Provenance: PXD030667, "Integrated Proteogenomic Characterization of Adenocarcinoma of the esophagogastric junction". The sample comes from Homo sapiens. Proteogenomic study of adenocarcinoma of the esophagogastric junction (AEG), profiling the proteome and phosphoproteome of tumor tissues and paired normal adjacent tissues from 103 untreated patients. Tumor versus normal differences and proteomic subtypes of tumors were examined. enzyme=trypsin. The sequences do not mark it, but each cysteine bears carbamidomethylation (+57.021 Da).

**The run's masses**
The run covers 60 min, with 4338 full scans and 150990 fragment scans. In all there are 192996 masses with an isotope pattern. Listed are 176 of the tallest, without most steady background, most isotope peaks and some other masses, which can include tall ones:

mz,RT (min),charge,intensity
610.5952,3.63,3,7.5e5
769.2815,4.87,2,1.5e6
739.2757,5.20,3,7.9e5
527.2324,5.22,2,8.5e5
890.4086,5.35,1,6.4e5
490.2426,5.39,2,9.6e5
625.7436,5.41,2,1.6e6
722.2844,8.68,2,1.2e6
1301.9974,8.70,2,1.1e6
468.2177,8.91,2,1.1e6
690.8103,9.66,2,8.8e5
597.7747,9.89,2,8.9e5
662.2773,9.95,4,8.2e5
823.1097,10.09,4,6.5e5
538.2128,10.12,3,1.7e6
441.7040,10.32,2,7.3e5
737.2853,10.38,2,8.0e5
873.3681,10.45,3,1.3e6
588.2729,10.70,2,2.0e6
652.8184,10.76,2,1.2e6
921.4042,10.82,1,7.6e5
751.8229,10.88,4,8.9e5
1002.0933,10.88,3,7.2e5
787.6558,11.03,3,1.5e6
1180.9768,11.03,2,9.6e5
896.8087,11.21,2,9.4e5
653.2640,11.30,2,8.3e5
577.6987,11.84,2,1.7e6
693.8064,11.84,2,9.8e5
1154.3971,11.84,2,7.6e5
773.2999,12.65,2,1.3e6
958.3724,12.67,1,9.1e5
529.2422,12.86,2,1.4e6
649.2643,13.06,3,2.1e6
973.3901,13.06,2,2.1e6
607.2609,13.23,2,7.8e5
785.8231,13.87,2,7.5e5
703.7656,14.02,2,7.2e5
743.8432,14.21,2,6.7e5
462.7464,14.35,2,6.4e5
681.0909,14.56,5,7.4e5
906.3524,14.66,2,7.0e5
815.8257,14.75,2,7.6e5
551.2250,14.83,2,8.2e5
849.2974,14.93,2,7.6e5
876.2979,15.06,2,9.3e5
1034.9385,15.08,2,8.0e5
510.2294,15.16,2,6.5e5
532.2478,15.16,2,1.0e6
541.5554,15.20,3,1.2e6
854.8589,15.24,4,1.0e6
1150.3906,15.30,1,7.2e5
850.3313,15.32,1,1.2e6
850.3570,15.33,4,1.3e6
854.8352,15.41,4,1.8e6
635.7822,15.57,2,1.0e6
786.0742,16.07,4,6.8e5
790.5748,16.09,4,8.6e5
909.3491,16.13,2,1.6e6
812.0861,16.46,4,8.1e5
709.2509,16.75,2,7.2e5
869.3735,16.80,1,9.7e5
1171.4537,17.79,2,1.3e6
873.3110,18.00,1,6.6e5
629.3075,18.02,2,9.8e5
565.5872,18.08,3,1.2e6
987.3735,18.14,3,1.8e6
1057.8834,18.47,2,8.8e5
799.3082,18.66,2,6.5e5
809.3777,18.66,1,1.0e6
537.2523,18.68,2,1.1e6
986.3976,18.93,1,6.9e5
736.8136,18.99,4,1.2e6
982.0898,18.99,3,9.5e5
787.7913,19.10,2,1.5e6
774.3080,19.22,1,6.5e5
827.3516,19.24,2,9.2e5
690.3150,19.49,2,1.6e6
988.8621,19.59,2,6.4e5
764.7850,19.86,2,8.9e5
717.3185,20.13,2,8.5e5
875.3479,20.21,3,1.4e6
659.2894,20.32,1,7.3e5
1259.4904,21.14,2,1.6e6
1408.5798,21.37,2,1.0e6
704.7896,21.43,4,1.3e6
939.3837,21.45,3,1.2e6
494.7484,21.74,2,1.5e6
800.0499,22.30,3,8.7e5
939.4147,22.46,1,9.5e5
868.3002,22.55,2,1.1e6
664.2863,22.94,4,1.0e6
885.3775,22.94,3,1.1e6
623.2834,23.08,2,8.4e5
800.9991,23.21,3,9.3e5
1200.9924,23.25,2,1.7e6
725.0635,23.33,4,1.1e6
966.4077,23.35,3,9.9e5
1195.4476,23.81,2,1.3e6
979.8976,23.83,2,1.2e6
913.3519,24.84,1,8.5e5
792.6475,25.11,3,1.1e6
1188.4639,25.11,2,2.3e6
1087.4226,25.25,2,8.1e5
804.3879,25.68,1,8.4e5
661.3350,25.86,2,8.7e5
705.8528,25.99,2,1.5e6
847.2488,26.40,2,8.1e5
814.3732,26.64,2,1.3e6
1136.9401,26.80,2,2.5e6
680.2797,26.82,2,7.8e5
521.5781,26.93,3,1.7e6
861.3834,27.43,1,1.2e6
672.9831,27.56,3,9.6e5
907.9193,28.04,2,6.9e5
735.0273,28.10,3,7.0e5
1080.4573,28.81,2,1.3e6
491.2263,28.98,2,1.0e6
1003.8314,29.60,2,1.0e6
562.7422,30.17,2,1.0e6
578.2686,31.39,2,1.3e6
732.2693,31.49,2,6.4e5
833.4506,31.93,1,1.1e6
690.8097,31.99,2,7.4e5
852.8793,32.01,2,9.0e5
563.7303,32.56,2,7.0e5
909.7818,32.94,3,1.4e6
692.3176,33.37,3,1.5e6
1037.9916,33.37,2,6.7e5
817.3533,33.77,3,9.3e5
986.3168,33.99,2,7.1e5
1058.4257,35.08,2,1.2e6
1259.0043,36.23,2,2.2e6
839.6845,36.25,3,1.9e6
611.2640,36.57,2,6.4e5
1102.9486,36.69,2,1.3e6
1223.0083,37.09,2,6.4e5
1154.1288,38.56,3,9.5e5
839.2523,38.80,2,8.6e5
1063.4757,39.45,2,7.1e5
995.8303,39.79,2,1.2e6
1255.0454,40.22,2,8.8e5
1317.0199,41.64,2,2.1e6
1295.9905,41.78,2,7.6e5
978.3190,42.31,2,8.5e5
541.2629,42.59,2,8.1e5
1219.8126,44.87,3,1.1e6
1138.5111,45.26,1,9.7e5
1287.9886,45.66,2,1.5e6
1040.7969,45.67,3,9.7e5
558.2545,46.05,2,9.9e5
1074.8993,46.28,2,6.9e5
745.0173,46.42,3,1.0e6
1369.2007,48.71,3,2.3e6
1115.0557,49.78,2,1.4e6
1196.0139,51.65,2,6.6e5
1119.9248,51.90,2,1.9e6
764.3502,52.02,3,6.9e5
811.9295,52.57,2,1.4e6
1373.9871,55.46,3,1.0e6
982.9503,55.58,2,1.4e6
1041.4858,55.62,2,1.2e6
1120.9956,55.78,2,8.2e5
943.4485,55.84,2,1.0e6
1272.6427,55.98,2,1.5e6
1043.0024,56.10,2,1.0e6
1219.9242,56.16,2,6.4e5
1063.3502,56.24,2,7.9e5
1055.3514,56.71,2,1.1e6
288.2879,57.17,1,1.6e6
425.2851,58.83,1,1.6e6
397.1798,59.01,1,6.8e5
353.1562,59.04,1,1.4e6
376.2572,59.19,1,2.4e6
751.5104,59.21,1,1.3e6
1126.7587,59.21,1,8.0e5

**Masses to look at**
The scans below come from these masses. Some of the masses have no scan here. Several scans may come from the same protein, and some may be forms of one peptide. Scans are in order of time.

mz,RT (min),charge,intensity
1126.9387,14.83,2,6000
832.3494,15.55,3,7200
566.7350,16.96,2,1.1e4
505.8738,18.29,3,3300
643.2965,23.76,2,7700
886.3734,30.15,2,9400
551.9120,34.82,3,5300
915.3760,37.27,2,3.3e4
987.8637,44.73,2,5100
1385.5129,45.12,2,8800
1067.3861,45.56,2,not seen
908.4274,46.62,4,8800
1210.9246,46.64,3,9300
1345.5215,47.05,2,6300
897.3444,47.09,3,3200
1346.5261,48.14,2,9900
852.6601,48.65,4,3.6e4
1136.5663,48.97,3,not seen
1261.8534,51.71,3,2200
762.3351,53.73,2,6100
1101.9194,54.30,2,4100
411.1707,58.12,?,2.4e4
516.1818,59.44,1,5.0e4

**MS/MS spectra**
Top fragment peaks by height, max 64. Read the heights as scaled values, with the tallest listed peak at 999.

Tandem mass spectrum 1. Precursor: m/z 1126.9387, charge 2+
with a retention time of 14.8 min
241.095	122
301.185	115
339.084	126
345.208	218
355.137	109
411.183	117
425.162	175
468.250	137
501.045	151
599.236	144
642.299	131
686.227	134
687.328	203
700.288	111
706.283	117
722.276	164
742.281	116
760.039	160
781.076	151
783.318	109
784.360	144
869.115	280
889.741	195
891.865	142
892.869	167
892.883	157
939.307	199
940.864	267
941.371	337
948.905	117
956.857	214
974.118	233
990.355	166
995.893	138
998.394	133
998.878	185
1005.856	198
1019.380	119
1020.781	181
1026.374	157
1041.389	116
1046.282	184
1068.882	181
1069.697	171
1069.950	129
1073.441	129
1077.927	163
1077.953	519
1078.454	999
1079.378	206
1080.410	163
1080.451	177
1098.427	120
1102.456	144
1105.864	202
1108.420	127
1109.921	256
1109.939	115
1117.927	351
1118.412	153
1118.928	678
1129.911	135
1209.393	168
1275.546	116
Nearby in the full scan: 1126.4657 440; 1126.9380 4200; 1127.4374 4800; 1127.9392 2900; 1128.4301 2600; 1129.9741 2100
Leading candidate: NGSNPETTTSGGCHS(ph)PEDTPK [0.80]; or another sequence or form [0.20]
Labelled peaks: y(3) = 345.208, y(17)++ = 940.864, y(19)++ = 1041.389, b(6) = 599.236, b(7) = 700.288, y(17)-H3PO4++ = 891.865, y(18)-H3PO4++ = 948.905, b(3)-H2O = 241.095, b(4)-H2O = 355.137, b(8)-H2O = 783.318, prec-H3PO4++ = 1077.953, prec-H2O++ = 1117.927, prec-NH3++ = 1118.412, y(17)++ isotope = 941.371, prec-H3PO4++ isotope = 1078.454

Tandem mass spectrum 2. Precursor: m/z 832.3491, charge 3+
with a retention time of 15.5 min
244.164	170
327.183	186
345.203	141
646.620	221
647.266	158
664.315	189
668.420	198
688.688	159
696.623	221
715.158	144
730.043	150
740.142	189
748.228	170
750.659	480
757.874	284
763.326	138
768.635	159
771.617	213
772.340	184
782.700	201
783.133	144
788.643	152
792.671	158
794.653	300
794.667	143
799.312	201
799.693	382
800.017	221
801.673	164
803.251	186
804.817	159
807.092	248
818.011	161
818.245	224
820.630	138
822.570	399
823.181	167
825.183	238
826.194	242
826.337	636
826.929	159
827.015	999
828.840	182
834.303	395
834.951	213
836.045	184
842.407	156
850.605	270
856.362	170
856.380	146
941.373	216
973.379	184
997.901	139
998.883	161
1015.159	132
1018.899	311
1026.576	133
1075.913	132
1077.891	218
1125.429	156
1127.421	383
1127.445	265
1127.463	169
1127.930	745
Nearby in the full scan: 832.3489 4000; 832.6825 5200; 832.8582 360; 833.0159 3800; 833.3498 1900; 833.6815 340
Leading candidate: IKN(deam)GSNPETTTSGGCHS(ph)PEDTPK [0.35]; or another sequence or form [0.65]
Labelled peaks: y(2) = 244.164, y(18)++ = 997.901, y(21)++ = 1127.445, y(22)+++ = 794.653, b(20)++ = 1075.913, y(8)-NH3 = 973.379, b(14)-H2O++ = 664.315, b(17)-H3PO4++ = 856.362, prec-H3PO4+++ = 799.693, prec-H2O+++ = 826.337

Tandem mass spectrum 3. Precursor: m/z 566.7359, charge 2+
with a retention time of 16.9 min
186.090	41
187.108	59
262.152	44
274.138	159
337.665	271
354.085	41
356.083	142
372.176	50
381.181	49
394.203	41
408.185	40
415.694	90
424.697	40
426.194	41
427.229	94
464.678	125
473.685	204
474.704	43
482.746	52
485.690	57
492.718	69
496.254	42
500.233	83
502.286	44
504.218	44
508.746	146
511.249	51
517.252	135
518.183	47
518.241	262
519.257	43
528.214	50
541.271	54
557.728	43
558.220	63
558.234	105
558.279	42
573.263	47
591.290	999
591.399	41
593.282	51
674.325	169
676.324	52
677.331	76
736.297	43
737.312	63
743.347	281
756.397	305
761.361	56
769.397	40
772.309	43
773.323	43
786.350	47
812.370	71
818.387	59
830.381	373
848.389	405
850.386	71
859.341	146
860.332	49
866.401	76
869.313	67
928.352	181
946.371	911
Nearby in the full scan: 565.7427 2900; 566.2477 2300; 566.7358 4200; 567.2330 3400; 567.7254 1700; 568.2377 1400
Leading candidate: VSSSSSS(ph)LGNK [0.20]; or VSSSS(ph)SSLGNK [0.20]; or VSSSSS(ph)SLGNK [0.15]; or another sequence or form [0.45]
Positional isomers that this scan does not fully resolve.
Labelled peaks for the first candidate: y(7) = 772.309, y(8) = 859.341, y(9) = 946.371, y(9)++ = 473.685, b(3) = 274.138, y(8)-H3PO4 = 761.361, y(8)-H3PO4++ = 381.181, y(9)-H3PO4 = 848.389, y(9)-H2O = 928.352, y(9)-H3PO4++ = 424.697, y(9)-H2O++ = 464.678, prec-H2O++ = 557.728, prec-NH3++ = 558.220

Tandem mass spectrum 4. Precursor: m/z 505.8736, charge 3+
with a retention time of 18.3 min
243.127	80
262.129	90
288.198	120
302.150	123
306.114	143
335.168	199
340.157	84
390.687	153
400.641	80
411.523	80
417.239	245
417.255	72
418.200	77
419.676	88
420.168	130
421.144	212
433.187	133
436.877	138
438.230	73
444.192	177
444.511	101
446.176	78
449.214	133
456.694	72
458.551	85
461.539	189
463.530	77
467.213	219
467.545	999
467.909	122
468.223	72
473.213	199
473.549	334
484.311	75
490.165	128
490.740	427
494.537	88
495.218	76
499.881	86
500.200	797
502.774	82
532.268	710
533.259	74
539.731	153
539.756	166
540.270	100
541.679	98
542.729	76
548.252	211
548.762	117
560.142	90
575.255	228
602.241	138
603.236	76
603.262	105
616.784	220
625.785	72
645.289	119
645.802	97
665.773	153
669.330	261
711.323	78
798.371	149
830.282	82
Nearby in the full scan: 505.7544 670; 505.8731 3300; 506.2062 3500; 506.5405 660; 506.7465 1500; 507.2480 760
Leading candidate: QGHDS(ph)LEHDELR [0.99]
Labelled peaks: y(2) = 288.198, y(4) = 532.268, y(5) = 669.330, y(5)++ = 335.168, y(6) = 798.371, y(8)++ = 539.731, y(10)++ = 665.773, y(6)-H2O++ = 390.687, y(8)-H3PO4++ = 490.740, y(9)-H3PO4++ = 548.252, y(10)-H3PO4++ = 616.784, y(11)-H3PO4++ = 645.289, b(4)-NH3 = 421.144, b(9)-NH3++ = 541.679, prec-H3PO4+++ = 473.213, prec-NH3+++ = 500.200, int LEHD = 495.218, prec-H3PO4+++ isotope = 473.549

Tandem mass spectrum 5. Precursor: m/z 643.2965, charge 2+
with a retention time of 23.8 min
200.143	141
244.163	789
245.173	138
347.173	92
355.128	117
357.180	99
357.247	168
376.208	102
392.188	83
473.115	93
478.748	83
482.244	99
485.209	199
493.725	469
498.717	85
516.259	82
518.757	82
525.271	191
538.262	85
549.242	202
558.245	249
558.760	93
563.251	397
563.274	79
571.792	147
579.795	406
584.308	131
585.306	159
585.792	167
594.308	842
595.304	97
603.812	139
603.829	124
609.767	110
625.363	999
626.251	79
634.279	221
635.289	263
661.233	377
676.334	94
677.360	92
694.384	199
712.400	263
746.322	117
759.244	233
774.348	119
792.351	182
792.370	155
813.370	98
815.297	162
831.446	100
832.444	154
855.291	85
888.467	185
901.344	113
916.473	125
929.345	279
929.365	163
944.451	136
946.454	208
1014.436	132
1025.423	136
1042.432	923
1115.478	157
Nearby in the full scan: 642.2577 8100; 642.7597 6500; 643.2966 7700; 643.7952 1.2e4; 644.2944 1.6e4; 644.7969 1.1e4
Leading candidate: GIEGHS(ph)PGNLPK [0.99]
Labelled peaks: y(2) = 244.163, y(3) = 357.247, y(6) = 625.363, y(7) = 792.370, y(9)++ = 493.725, y(10) = 1115.478, y(10)++ = 558.245, b(4) = 357.180, b(6) = 661.233, b(8) = 815.297, b(9) = 929.345, b(10) = 1042.432, y(7)-H3PO4 = 694.384, y(7)-H2O = 774.348, y(8)-H3PO4 = 831.446, y(9)-H3PO4 = 888.467, y(9)-NH3++ = 485.209, y(10)-H2O++ = 549.242, b(6)-H3PO4 = 563.251, b(10)-H3PO4 = 944.451, b(10)-NH3 = 1025.423, a(10) = 1014.436, prec-H3PO4++ = 594.308, prec-H2O++ = 634.279

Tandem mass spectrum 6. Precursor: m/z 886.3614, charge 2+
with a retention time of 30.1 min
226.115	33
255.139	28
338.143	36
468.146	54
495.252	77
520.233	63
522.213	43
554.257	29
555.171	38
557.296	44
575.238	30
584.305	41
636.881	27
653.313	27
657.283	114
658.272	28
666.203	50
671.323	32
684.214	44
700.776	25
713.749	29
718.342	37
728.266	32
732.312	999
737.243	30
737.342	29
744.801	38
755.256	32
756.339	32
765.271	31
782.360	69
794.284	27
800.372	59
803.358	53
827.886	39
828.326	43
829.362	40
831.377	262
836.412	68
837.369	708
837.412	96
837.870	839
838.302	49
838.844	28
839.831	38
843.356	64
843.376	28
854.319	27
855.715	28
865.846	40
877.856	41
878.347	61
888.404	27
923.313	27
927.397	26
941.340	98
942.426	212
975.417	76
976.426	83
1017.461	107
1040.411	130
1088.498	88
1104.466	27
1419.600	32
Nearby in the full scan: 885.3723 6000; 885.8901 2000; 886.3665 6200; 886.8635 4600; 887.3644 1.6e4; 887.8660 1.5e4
Leading candidate: S(ph)GKDSEAWVPDSEER [0.98]
Labelled peaks: y(4) = 520.233, y(6) = 732.312, y(7) = 831.377, y(8) = 1017.461, y(9) = 1088.498, y(12) = 1419.600, b(4) = 468.146, b(5) = 555.171, b(6) = 684.214, b(7) = 755.256, b(8) = 941.340, b(9) = 1040.411, b(3)-H3PO4 = 255.139, b(6)-H2O = 666.203, b(7)-H3PO4 = 657.283, b(7)-H2O = 737.243, b(8)-H3PO4 = 843.356, b(8)-H2O = 923.313, b(9)-H3PO4 = 942.426, prec-H3PO4++ = 837.369, prec-NH3++ = 877.856, prec-H3PO4++ isotope = 837.870

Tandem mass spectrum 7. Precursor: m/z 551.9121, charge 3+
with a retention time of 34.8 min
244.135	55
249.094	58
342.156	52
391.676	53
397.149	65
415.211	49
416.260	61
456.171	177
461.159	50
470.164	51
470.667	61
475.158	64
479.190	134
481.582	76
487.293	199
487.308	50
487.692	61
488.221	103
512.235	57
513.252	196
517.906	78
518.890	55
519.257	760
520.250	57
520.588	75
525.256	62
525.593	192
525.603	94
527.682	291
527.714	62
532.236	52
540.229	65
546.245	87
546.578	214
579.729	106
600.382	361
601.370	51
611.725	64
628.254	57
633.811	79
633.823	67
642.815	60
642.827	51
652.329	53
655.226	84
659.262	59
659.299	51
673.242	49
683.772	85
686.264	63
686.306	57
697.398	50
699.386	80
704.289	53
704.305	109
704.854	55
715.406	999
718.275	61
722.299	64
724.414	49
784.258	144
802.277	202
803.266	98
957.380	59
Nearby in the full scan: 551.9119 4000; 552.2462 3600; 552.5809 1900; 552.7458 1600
Leading candidate: DRS(ph)FSEHDLAQLR [0.90]; or DRSFS(ph)EHDLAQLR [0.10]
Positional isomers that this scan does not fully resolve.
Labelled peaks for the first candidate: y(3) = 416.260, y(4) = 487.293, y(5) = 600.382, y(6) = 715.406, b(5) = 673.242, b(6) = 802.277, b(7)++ = 470.164, b(8)++ = 527.682, b(11)++ = 683.772, y(6)-H2O = 697.398, y(11)-H3PO4++ = 642.815, b(4)-H3PO4 = 488.221, b(5)-H2O = 655.226, b(6)-H3PO4 = 704.305, b(6)-H2O = 784.258, b(7)-H2O++ = 461.159, prec-H3PO4+++ = 519.257, prec-NH3+++ = 546.245

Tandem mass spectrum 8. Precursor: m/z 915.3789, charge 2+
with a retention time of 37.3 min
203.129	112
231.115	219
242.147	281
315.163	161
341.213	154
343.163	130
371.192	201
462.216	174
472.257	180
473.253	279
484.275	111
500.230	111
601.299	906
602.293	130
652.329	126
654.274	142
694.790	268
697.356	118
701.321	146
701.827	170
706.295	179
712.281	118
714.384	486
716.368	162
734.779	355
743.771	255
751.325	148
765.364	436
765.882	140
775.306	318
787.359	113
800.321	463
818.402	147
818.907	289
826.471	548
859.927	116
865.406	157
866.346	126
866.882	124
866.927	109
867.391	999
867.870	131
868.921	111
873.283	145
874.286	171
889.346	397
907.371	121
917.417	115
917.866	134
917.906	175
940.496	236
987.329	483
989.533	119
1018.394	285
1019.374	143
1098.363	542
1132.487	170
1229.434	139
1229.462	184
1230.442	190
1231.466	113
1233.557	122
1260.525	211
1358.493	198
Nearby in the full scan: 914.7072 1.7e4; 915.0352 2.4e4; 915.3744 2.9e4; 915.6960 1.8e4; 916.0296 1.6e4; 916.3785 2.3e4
Leading candidate: MVIQEIENS(ph)EDEEGK [0.99]
Labelled peaks: y(4) = 462.216, y(7) = 873.283, y(8) = 987.329, y(10) = 1229.462, y(11) = 1358.493, y(13)++ = 800.321, b(2) = 231.115, b(4) = 472.257, b(5) = 601.299, b(6) = 714.384, y(3)-H2O = 315.163, y(7)-H3PO4 = 775.306, y(8)-H3PO4 = 889.346, y(9)-H3PO4 = 1018.394, y(9)-H2O = 1098.363, y(11)-H3PO4 = 1260.525, y(12)-H3PO4++ = 694.790, y(12)-H2O++ = 734.779, b(6)-NH3 = 697.356, int IQ = 242.147, int IQE = 371.192, int IQEI = 484.275, int QEIE = 500.230

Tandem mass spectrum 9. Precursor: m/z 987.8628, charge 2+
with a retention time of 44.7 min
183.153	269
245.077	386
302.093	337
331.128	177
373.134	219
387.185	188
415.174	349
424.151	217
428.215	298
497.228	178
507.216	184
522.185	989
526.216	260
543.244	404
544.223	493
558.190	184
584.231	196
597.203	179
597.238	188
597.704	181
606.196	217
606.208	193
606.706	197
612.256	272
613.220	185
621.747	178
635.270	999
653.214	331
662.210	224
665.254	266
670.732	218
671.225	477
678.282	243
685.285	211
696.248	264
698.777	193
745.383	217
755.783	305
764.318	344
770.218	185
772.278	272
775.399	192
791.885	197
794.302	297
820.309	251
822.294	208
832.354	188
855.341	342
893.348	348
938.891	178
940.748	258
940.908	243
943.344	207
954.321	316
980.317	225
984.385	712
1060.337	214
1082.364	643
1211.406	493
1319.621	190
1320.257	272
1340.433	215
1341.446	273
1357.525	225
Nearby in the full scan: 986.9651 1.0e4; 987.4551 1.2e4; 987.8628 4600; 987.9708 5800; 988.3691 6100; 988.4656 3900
Leading candidate: ALGGEDS(ph)ENEEELGDEAM [0.90]
Labelled peaks: y(5) = 522.185, y(6) = 635.270, y(7) = 764.318, y(8) = 893.348, b(5) = 428.215, b(6) = 543.244, b(10) = 1082.364, b(11) = 1211.406, b(12) = 1340.433, b(7)-H3PO4 = 612.256, b(9)-H3PO4 = 855.341, b(10)-H3PO4 = 984.385, prec-H3PO4++ = 938.891, int ENE = 373.134, b(12) isotope = 1341.446

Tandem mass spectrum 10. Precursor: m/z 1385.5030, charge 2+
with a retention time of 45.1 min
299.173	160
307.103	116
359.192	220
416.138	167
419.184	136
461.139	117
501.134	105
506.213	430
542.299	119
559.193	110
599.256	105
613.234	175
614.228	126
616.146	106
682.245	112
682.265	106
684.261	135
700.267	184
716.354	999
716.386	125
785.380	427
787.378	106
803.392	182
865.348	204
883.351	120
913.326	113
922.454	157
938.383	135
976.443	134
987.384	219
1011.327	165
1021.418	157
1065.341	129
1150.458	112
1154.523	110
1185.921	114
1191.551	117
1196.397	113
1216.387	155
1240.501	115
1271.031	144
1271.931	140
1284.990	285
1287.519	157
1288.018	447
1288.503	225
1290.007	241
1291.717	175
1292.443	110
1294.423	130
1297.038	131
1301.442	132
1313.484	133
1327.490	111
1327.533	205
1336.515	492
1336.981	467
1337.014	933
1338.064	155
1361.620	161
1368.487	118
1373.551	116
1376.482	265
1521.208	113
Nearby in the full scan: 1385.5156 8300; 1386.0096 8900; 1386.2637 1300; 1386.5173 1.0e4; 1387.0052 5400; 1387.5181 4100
Leading candidate: GLNGCES(ph)PDADDYFEHS(ph)PLSEDR [0.80]; or GLNGCESPDADDY(ph)FEHS(ph)PLSEDR [0.10]
Positional isomers that this scan does not fully resolve.
Labelled peaks for the first candidate: y(3) = 419.184, y(4) = 506.213, y(6) = 716.354, y(7) = 883.351, b(11) = 1196.397, y(7)-H3PO4 = 785.380, y(7)-H2O = 865.348, y(8)-H3PO4 = 922.454, y(11)-H3PO4 = 1361.620, b(6)-H2O = 613.234, b(6)-NH3 = 614.228, b(7)-H3PO4 = 700.267, prec-H3PO4++ = 1336.515, prec-H2O++ = 1376.482, int NGCE = 461.139, prec-H3PO4++ isotope = 1337.014

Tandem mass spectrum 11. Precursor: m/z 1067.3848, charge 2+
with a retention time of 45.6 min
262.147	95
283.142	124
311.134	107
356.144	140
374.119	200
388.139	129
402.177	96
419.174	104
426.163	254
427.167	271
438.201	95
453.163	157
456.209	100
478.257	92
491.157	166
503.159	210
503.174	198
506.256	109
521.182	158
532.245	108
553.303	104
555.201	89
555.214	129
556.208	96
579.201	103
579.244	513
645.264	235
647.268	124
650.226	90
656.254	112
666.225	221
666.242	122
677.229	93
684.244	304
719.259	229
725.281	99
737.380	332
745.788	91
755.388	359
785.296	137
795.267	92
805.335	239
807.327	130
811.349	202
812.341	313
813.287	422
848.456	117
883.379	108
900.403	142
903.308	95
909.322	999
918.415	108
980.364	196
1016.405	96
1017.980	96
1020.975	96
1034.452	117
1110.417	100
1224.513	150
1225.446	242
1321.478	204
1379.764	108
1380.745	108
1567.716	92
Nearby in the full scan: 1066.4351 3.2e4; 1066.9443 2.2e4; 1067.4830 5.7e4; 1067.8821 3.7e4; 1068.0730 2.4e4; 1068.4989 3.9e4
Leading candidate: YFDEEEPEDAPS(ph)PELDGD [0.99]
Labelled peaks: y(4) = 419.174, y(6) = 645.264, y(8) = 909.322, y(9) = 980.364, y(12) = 1321.478, b(2) = 311.134, b(3) = 426.163, b(4) = 555.214, b(5) = 684.244, b(6) = 813.287, b(10) = 1225.446, y(8)-H3PO4 = 811.349, b(5)-H2O = 666.242, b(6)-H2O = 795.267, a(2) = 283.142, a(5) = 656.254, a(6) = 785.296, int EEP = 356.144, int DEE = 374.119, int DEEE = 503.159, int FDEE = 521.182, int PS(ph)PELD = 719.259

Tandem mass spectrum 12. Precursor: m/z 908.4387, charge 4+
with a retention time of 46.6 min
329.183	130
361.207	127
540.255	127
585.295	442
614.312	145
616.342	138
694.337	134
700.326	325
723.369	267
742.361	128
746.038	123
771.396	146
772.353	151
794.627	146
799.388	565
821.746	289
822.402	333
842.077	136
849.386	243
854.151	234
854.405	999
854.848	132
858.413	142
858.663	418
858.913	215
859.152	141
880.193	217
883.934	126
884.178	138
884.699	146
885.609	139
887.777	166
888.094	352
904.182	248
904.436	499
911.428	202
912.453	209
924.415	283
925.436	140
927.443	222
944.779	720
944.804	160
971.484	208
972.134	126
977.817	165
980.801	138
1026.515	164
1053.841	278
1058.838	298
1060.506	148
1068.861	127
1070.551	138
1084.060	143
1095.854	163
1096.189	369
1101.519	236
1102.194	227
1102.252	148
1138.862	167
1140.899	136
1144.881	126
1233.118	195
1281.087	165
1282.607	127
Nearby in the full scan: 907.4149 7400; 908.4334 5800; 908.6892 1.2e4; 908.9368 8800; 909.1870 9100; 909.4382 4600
Leading candidate: SLQQQDVTAVPMS(ph)PSSHSPEGRPPPLLPGGPVCK [0.30]; or SLQQQDVTAVPMSPSSHS(ph)PEGRPPPLLPGGPVCK [0.15]; or SLQQQDVTAVPMSPS(ph)SHSPEGRPPPLLPGGPVCK [0.05]; or SLQQQDVTAVPMSPSS(ph)HSPEGRPPPLLPGGPVCK [0.05]; or another sequence or form [0.45]
Positional isomers that this scan does not fully resolve.
Labelled peaks for the first candidate: y(12)++ = 616.342, y(24)++ = 1281.087, y(24)+++ = 854.405, y(27)+++ = 944.779, y(28)+++ = 977.817, y(30)+++ = 1058.838, y(31)+++ = 1101.519, y(32)++++ = 858.413, b(3) = 329.183, b(5) = 585.295, b(6) = 700.326, b(7) = 799.388, b(9) = 971.484, b(10) = 1070.551, y(20)-NH3++ = 1026.515, a(7) = 771.396, prec-H3PO4++++ = 883.934, prec-NH3++++ = 904.182, y(32)++++ isotope = 858.663, y(32)++++ 2nd isotope = 858.913, prec-H3PO4++++ isotope = 884.178, prec-NH3++++ isotope = 904.436

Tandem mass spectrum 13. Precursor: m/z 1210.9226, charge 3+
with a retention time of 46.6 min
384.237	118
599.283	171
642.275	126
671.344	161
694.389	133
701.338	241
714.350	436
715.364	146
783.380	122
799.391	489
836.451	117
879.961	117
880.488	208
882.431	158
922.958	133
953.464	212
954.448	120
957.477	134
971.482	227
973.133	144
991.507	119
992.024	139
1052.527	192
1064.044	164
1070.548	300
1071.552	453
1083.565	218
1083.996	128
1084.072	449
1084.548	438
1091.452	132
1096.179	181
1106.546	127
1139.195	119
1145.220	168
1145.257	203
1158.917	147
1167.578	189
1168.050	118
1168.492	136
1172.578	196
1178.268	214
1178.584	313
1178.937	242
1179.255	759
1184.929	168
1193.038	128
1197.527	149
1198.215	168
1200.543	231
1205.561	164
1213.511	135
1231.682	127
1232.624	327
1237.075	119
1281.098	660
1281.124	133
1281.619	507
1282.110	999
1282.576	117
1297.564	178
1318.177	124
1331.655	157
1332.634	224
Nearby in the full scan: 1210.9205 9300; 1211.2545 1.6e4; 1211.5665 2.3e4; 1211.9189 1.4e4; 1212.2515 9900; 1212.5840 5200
Leading candidate: SLQQQDVTAVPMS(ph)PSSHSPEGRPPPLLPGGPVCK [0.85]; or another sequence or form [0.15]
Labelled peaks: y(7) = 714.350, y(12) = 1231.682, y(13)++ = 694.389, y(19)++ = 991.507, y(21)++ = 1083.565, y(24)++ = 1281.098, b(7) = 799.391, b(9) = 971.482, b(10) = 1070.548, b(11) = 1167.578, b(22)++ = 1200.543, b(24)++ = 1297.564, b(8)-H2O = 882.431, b(9)-H2O = 953.464, b(9)-NH3 = 954.448, b(10)-H2O = 1052.527, b(12)-NH3 = 1281.619, prec-H3PO4+++ = 1178.268, y(21)++ isotope = 1084.072

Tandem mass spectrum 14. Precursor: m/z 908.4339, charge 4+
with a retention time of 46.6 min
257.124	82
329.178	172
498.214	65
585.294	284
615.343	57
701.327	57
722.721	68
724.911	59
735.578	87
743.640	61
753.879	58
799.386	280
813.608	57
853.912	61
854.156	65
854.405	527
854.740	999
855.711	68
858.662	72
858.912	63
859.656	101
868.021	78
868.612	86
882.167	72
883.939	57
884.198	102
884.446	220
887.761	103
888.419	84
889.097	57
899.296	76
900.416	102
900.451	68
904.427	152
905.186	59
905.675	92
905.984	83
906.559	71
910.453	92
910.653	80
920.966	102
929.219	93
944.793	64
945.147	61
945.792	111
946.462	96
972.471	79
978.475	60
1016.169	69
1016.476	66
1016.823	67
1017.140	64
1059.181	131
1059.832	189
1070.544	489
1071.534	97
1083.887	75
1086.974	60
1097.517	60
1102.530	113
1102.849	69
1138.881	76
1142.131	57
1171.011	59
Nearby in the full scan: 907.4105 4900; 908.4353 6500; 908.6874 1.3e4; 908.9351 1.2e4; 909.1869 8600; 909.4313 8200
Leading candidate: SLQQQDVTAVPMS(ph)PSSHSPEGRPPPLLPGGPVCK [0.35]; or SLQQQDVTAVPMSPSSHS(ph)PEGRPPPLLPGGPVCK [0.15]; or SLQQQDVTAVPMSPS(ph)SHSPEGRPPPLLPGGPVCK [0.05]; or SLQQQDVTAVPMSPSS(ph)HSPEGRPPPLLPGGPVCK [0.05]; or another sequence or form [0.40]
Positional isomers that this scan does not fully resolve.
Labelled peaks for the first candidate: y(21)+++ = 722.721, y(24)+++ = 854.405, y(27)+++ = 944.793, y(29)+++ = 1016.169, b(3) = 329.178, b(5) = 585.294, b(7) = 799.386, b(8) = 900.451, b(10) = 1070.544, b(17)-H3PO4++ = 888.419, prec-H3PO4++++ = 883.939, y(24)+++ isotope = 854.740

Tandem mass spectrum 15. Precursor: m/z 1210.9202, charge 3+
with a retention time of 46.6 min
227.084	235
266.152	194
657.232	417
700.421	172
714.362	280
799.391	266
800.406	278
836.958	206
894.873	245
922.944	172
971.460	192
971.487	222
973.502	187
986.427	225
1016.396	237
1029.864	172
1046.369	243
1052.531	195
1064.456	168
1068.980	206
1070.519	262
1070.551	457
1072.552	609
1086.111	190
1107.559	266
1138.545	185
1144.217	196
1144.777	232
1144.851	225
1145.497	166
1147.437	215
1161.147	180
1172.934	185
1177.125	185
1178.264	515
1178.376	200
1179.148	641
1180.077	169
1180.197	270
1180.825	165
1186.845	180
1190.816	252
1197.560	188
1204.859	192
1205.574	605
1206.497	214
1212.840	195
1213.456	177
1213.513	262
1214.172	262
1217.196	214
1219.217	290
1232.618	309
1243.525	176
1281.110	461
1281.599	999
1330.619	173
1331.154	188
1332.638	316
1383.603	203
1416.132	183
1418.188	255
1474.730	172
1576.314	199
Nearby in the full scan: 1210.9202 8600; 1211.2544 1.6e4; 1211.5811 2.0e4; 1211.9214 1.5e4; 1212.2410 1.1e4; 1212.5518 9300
Leading candidate: SLQQQDVTAVPMSPSSHS(ph)PEGRPPPLLPGGPVCK [0.35]; or SLQQQDVTAVPMS(ph)PSSHSPEGRPPPLLPGGPVCK [0.10]; or SLQQQDVTAVPMSPS(ph)SHSPEGRPPPLLPGGPVCK [0.05]; or SLQQQDVTAVPMSPSS(ph)HSPEGRPPPLLPGGPVCK [0.05]; or another sequence or form [0.45]
Positional isomers that this scan does not fully resolve.
Labelled peaks for the first candidate: y(7) = 714.362, y(24)++ = 1281.110, y(25)++ = 1330.619, y(32)+++ = 1144.217, b(7) = 799.391, b(9) = 971.487, b(10) = 1070.551, y(29)-H3PO4++ = 1474.730, b(10)-H2O = 1052.531, b(12)-NH3 = 1281.599, prec-H3PO4+++ = 1178.264

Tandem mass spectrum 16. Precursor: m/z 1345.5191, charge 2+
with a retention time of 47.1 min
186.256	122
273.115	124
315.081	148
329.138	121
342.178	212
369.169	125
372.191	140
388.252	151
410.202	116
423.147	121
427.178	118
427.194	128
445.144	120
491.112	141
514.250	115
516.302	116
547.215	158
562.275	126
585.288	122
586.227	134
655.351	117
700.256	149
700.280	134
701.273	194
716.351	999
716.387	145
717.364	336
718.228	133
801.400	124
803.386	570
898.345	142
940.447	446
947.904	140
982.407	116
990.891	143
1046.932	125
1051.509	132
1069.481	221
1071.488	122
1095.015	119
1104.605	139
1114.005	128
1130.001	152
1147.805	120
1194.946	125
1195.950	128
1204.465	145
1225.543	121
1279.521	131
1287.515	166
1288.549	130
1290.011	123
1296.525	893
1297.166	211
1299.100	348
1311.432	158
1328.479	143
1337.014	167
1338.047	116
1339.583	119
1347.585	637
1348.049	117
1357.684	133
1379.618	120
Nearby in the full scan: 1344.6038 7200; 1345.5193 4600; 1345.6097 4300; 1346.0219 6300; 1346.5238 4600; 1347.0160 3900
Leading candidate: GLNGCES(ph)PDADDYFEHSPLSEDR [0.90]
Labelled peaks: y(6) = 716.351, y(7) = 803.386, y(8) = 940.447, y(9) = 1069.481, y(11) = 1379.618, b(4) = 342.178, b(12) = 1311.432, y(2)-NH3 = 273.115, y(20)-NH3++ = 1194.946, b(7)-H3PO4 = 700.280, prec-H3PO4++ = 1296.525, prec-NH3++ = 1337.014

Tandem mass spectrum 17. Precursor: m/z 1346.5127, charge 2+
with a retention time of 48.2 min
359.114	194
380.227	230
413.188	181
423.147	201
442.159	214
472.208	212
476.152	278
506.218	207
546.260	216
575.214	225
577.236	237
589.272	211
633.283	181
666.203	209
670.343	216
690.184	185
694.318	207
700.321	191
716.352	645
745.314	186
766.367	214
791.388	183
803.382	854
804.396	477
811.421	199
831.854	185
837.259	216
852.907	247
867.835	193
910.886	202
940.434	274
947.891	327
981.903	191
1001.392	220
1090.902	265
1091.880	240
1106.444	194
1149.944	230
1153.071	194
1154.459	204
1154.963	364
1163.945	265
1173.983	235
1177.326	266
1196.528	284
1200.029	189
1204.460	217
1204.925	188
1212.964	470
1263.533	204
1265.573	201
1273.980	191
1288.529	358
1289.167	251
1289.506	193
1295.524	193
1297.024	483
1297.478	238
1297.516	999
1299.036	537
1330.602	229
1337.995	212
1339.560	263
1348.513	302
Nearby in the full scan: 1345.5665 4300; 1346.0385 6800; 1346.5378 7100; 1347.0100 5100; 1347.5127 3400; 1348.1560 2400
Leading candidate: GLNGCESPDADDY(ph)FEHSPLSEDR at M+2 [0.25]; or GLN(deam)GCESPDADDY(ph)FEHSPLSEDR at M+1 [0.15]; or GLNGCES(ph)PDADDYFEHSPLSEDR at M+2 [0.10]; or GLNGCESPDADDYFEHS(ph)PLSEDR at M+2 [0.05]; or another sequence or form [0.45]
Labelled peaks for the first candidate: y(4) = 506.218, y(6) = 716.352, y(7) = 803.382, y(8) = 940.434, b(10) = 1001.392

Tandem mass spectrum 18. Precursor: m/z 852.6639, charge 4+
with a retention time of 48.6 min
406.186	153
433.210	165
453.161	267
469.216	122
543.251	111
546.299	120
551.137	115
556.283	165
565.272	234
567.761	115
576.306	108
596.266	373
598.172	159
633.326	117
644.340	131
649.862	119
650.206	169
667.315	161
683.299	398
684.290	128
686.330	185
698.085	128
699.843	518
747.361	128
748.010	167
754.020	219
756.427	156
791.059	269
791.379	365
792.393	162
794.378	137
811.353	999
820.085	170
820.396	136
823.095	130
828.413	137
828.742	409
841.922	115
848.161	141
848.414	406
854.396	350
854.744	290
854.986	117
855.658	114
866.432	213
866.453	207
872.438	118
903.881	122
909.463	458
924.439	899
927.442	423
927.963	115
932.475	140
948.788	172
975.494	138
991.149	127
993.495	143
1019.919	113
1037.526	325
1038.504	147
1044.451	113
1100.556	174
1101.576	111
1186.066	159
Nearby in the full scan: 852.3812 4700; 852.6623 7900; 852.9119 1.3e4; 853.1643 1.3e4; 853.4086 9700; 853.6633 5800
Leading candidate: TPTHQPPKPGS(ph)PGRPACPLSNLLLQSYEER [0.80]; or T(ph)PTHQPPKPGSPGRPACPLSNLLLQSYEER [0.05]; or another sequence or form [0.15]
Positional isomers that this scan does not fully resolve.
Labelled peaks for the first candidate: y(3) = 433.210, y(4) = 596.266, y(5) = 683.299, y(6) = 811.353, y(6)++ = 406.186, y(7) = 924.439, y(8) = 1037.526, y(19)++ = 1100.556, y(26)+++ = 991.149, b(5) = 565.272, b(19)+++ = 686.330, b(22)++ = 1186.066, b(22)+++ = 791.059, b(23)+++ = 828.742, b(24)+++ = 866.432, prec-H2O++++ = 848.161, prec-NH3++++ = 848.414

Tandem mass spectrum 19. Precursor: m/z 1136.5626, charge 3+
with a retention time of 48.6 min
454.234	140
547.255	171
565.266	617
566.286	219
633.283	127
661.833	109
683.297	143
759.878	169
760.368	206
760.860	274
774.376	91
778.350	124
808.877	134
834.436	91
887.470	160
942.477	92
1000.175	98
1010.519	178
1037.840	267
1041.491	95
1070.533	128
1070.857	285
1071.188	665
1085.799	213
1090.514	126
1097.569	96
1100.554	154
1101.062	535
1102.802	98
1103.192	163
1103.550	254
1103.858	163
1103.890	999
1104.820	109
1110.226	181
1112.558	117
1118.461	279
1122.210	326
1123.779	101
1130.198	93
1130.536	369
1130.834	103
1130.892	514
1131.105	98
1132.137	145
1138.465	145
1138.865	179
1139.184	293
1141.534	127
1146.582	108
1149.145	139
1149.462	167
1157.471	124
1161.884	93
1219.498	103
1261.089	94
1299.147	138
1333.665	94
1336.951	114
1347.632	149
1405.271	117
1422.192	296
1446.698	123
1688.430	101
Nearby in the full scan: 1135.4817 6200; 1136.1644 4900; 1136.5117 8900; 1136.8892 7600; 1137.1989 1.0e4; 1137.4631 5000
Leading candidate: TPTHQPPKPGS(ph)PGRPACPLSNLLLQSYEER [0.50]; or TPTHQPPKPGSPGRPACPLS(ph)NLLLQSYEER [0.10]; or another sequence or form [0.40]
Positional isomers that this scan does not fully resolve.
Labelled peaks for the first candidate: y(5) = 683.297, y(19)++ = 1100.554, y(22)++ = 1261.089, y(25)++ = 1422.192, b(5) = 565.266, b(8) = 887.470, b(24)++ = 1299.147, y(11)-H2O = 1333.665, b(5)-H2O = 547.255, prec-H3PO4+++ = 1103.890, prec-H2O+++ = 1130.536

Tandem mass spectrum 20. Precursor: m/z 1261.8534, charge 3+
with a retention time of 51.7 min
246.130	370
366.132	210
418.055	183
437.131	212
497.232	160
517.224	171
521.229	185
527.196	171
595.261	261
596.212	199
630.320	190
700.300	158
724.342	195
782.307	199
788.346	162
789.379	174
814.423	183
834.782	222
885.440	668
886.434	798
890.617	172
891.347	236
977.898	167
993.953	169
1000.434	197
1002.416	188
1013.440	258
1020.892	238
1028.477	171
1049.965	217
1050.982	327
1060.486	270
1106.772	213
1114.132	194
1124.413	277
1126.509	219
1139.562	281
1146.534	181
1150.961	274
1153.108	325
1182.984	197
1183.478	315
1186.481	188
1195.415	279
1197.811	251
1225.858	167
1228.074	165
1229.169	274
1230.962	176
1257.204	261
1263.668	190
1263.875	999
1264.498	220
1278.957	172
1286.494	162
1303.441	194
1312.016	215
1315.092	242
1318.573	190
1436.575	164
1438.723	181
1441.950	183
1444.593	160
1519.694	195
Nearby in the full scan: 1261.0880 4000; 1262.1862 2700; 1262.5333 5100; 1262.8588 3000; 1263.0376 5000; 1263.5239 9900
Leading candidate: LIDLMANNDSEDSGCGAADEGYGGPEEEEEAEGVPR at M+1 [0.25]; or another sequence or form [0.75]
Labelled peaks: y(8) = 886.434, y(23)++ = 1182.984, b(8) = 885.440, y(10)-H2O = 1126.509, y(23)++ isotope = 1183.478

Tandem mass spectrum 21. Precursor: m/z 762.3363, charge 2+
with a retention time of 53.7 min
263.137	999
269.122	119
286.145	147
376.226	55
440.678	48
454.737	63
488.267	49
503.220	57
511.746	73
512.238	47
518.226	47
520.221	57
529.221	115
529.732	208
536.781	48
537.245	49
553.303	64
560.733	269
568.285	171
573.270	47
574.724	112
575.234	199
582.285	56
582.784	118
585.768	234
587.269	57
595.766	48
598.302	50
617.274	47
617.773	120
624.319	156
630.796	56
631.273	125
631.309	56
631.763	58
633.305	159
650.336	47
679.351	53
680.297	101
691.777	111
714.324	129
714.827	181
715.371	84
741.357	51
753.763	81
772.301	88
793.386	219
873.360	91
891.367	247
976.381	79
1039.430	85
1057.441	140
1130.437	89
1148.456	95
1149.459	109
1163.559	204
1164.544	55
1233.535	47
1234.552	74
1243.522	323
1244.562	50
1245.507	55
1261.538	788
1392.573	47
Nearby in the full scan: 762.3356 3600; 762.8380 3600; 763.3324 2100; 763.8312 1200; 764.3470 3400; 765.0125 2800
Leading candidate: ERPGLGS(ph)NPCIPF [0.85]; or another sequence or form [0.15]
Labelled peaks: y(2) = 263.137, y(3) = 376.226, y(5) = 633.305, b(5) = 553.303, b(8) = 891.367, b(10) = 1148.456, b(10)++ = 574.724, b(11) = 1261.538, b(11)++ = 631.273, b(2)-NH3 = 269.122, b(7)-H3PO4 = 679.351, b(8)-H3PO4 = 793.386, b(8)-H2O = 873.360, b(10)-H2O = 1130.437, b(11)-H3PO4 = 1163.559, b(11)-H2O = 1243.522, b(11)-H3PO4++ = 582.285, a(11) = 1233.535, b(10) isotope = 1149.459

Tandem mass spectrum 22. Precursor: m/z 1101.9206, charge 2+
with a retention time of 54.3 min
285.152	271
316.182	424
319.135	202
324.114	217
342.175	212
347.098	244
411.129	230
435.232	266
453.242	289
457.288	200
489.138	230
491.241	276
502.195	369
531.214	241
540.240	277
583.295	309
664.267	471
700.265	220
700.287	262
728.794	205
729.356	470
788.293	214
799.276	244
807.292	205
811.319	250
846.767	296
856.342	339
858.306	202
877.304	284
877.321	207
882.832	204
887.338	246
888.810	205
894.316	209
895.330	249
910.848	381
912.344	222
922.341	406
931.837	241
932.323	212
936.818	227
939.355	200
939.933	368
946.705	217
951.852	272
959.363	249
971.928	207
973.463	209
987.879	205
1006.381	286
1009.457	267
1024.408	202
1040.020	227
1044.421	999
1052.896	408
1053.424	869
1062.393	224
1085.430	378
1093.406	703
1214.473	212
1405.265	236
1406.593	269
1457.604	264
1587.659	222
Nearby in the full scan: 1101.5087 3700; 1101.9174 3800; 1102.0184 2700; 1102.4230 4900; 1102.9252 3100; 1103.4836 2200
Relative to scan 16, this peptide measures about 487.20 Da lighter. The peaks in common include scan 16's b(4). Shifted by that mass: that scan's y(7) to 316.182 (y(3) here), y(8) to 453.242 (y(4) here).
Leading candidate: GLNGCES(ph)PDADDYFEHSPL [0.90]
Labelled peaks: y(3) = 316.182, y(4) = 453.242, y(6) = 729.356, b(3) = 285.152, b(4) = 342.175, b(5) = 502.195, y(4)-H2O = 435.232, y(15)-H2O++ = 922.341, y(16)-H3PO4++ = 910.848, y(18)-H3PO4++ = 1024.408, b(7)-H3PO4 = 700.265, b(8)-H2O = 877.304, b(9)-H3PO4 = 912.344, b(16)-H3PO4++ = 895.330, prec-NH3++ = 1093.406, int GCE = 347.098

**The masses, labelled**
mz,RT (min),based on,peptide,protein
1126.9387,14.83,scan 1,NGSNPETTTSGGCHS(ph)PEDTPK (uncertain),"GOLGA2, if the peptide is right"
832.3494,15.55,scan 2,IKN(deam)GSNPETTTSGGCHS(ph)PEDTPK (only a guess),"GOLGA2, if the peptide is right"
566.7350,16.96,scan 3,VSSSSSS(ph)LGNK (only a guess),"ZC2HC1A, if the peptide is right"
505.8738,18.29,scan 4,QGHDS(ph)LEHDELR,TAF7
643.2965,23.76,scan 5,GIEGHS(ph)PGNLPK,ZC2HC1A
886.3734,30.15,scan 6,S(ph)GKDSEAWVPDSEER,CCDC97
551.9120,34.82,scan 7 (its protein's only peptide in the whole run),DRS(ph)FSEHDLAQLR (site uncertain),SPIRE2 (rests on one peptide)
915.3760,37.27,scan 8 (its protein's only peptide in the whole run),MVIQEIENS(ph)EDEEGK,SPAG1 (rests on one peptide)
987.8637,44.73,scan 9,ALGGEDS(ph)ENEEELGDEAM,MYBBP1A
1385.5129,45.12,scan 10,GLNGCES(ph)PDADDYFEHS(ph)PLSEDR (site uncertain),MEF2A
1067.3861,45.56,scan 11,YFDEEEPEDAPS(ph)PELDGD,CCDC97
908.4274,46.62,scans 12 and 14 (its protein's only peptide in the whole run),SLQQQDVTAVPMS(ph)PSSHSPEGRPPPLLPGGPVCK (only a guess),"HDAC10, if the peptide is right (rests on one peptide)"
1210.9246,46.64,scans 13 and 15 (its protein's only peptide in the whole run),SLQQQDVTAVPMS(ph)PSSHSPEGRPPPLLPGGPVCK,HDAC10 (rests on one peptide)
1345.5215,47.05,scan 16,GLNGCES(ph)PDADDYFEHSPLSEDR,MEF2A
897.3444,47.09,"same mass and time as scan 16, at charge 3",GLNGCES(ph)PDADDYFEHSPLSEDR,MEF2A
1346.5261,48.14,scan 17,GLNGCESPDADDY(ph)FEHSPLSEDR at M+2 (only a guess),"MEF2A, if the peptide is right"
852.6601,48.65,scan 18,TPTHQPPKPGS(ph)PGRPACPLSNLLLQSYEER (site uncertain),CCDC97
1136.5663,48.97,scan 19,TPTHQPPKPGS(ph)PGRPACPLSNLLLQSYEER (only a guess),"CCDC97, if the peptide is right"
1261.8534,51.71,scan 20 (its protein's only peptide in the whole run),LIDLMANNDSEDSGCGAADEGYGGPEEEEEAEGVPR at M+1 (only a guess),"SPIRE2, if the peptide is right (rests on one peptide)"
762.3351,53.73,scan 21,ERPGLGS(ph)NPCIPF,GOLGA2
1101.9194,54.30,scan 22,GLNGCES(ph)PDADDYFEHSPL,MEF2A
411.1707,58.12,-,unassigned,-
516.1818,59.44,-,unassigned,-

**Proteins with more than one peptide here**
- Scans 6, 11 and 18: 3 peptides of Coiled-coil domain-containing protein 97 (CCDC97, Q96F63). These scans cover residues 202-231, 264-278 and 326-343 of its 343 residues. Scan 19 may belong here too.
- Scans 10, 16 and 22: 2 peptides of Isoform MEFA of Myocyte-specific enhancer factor 2A (MEF2A, Q02078-2). These scans cover residues 92-114 of its 505 residues. Scan 17 may belong here too.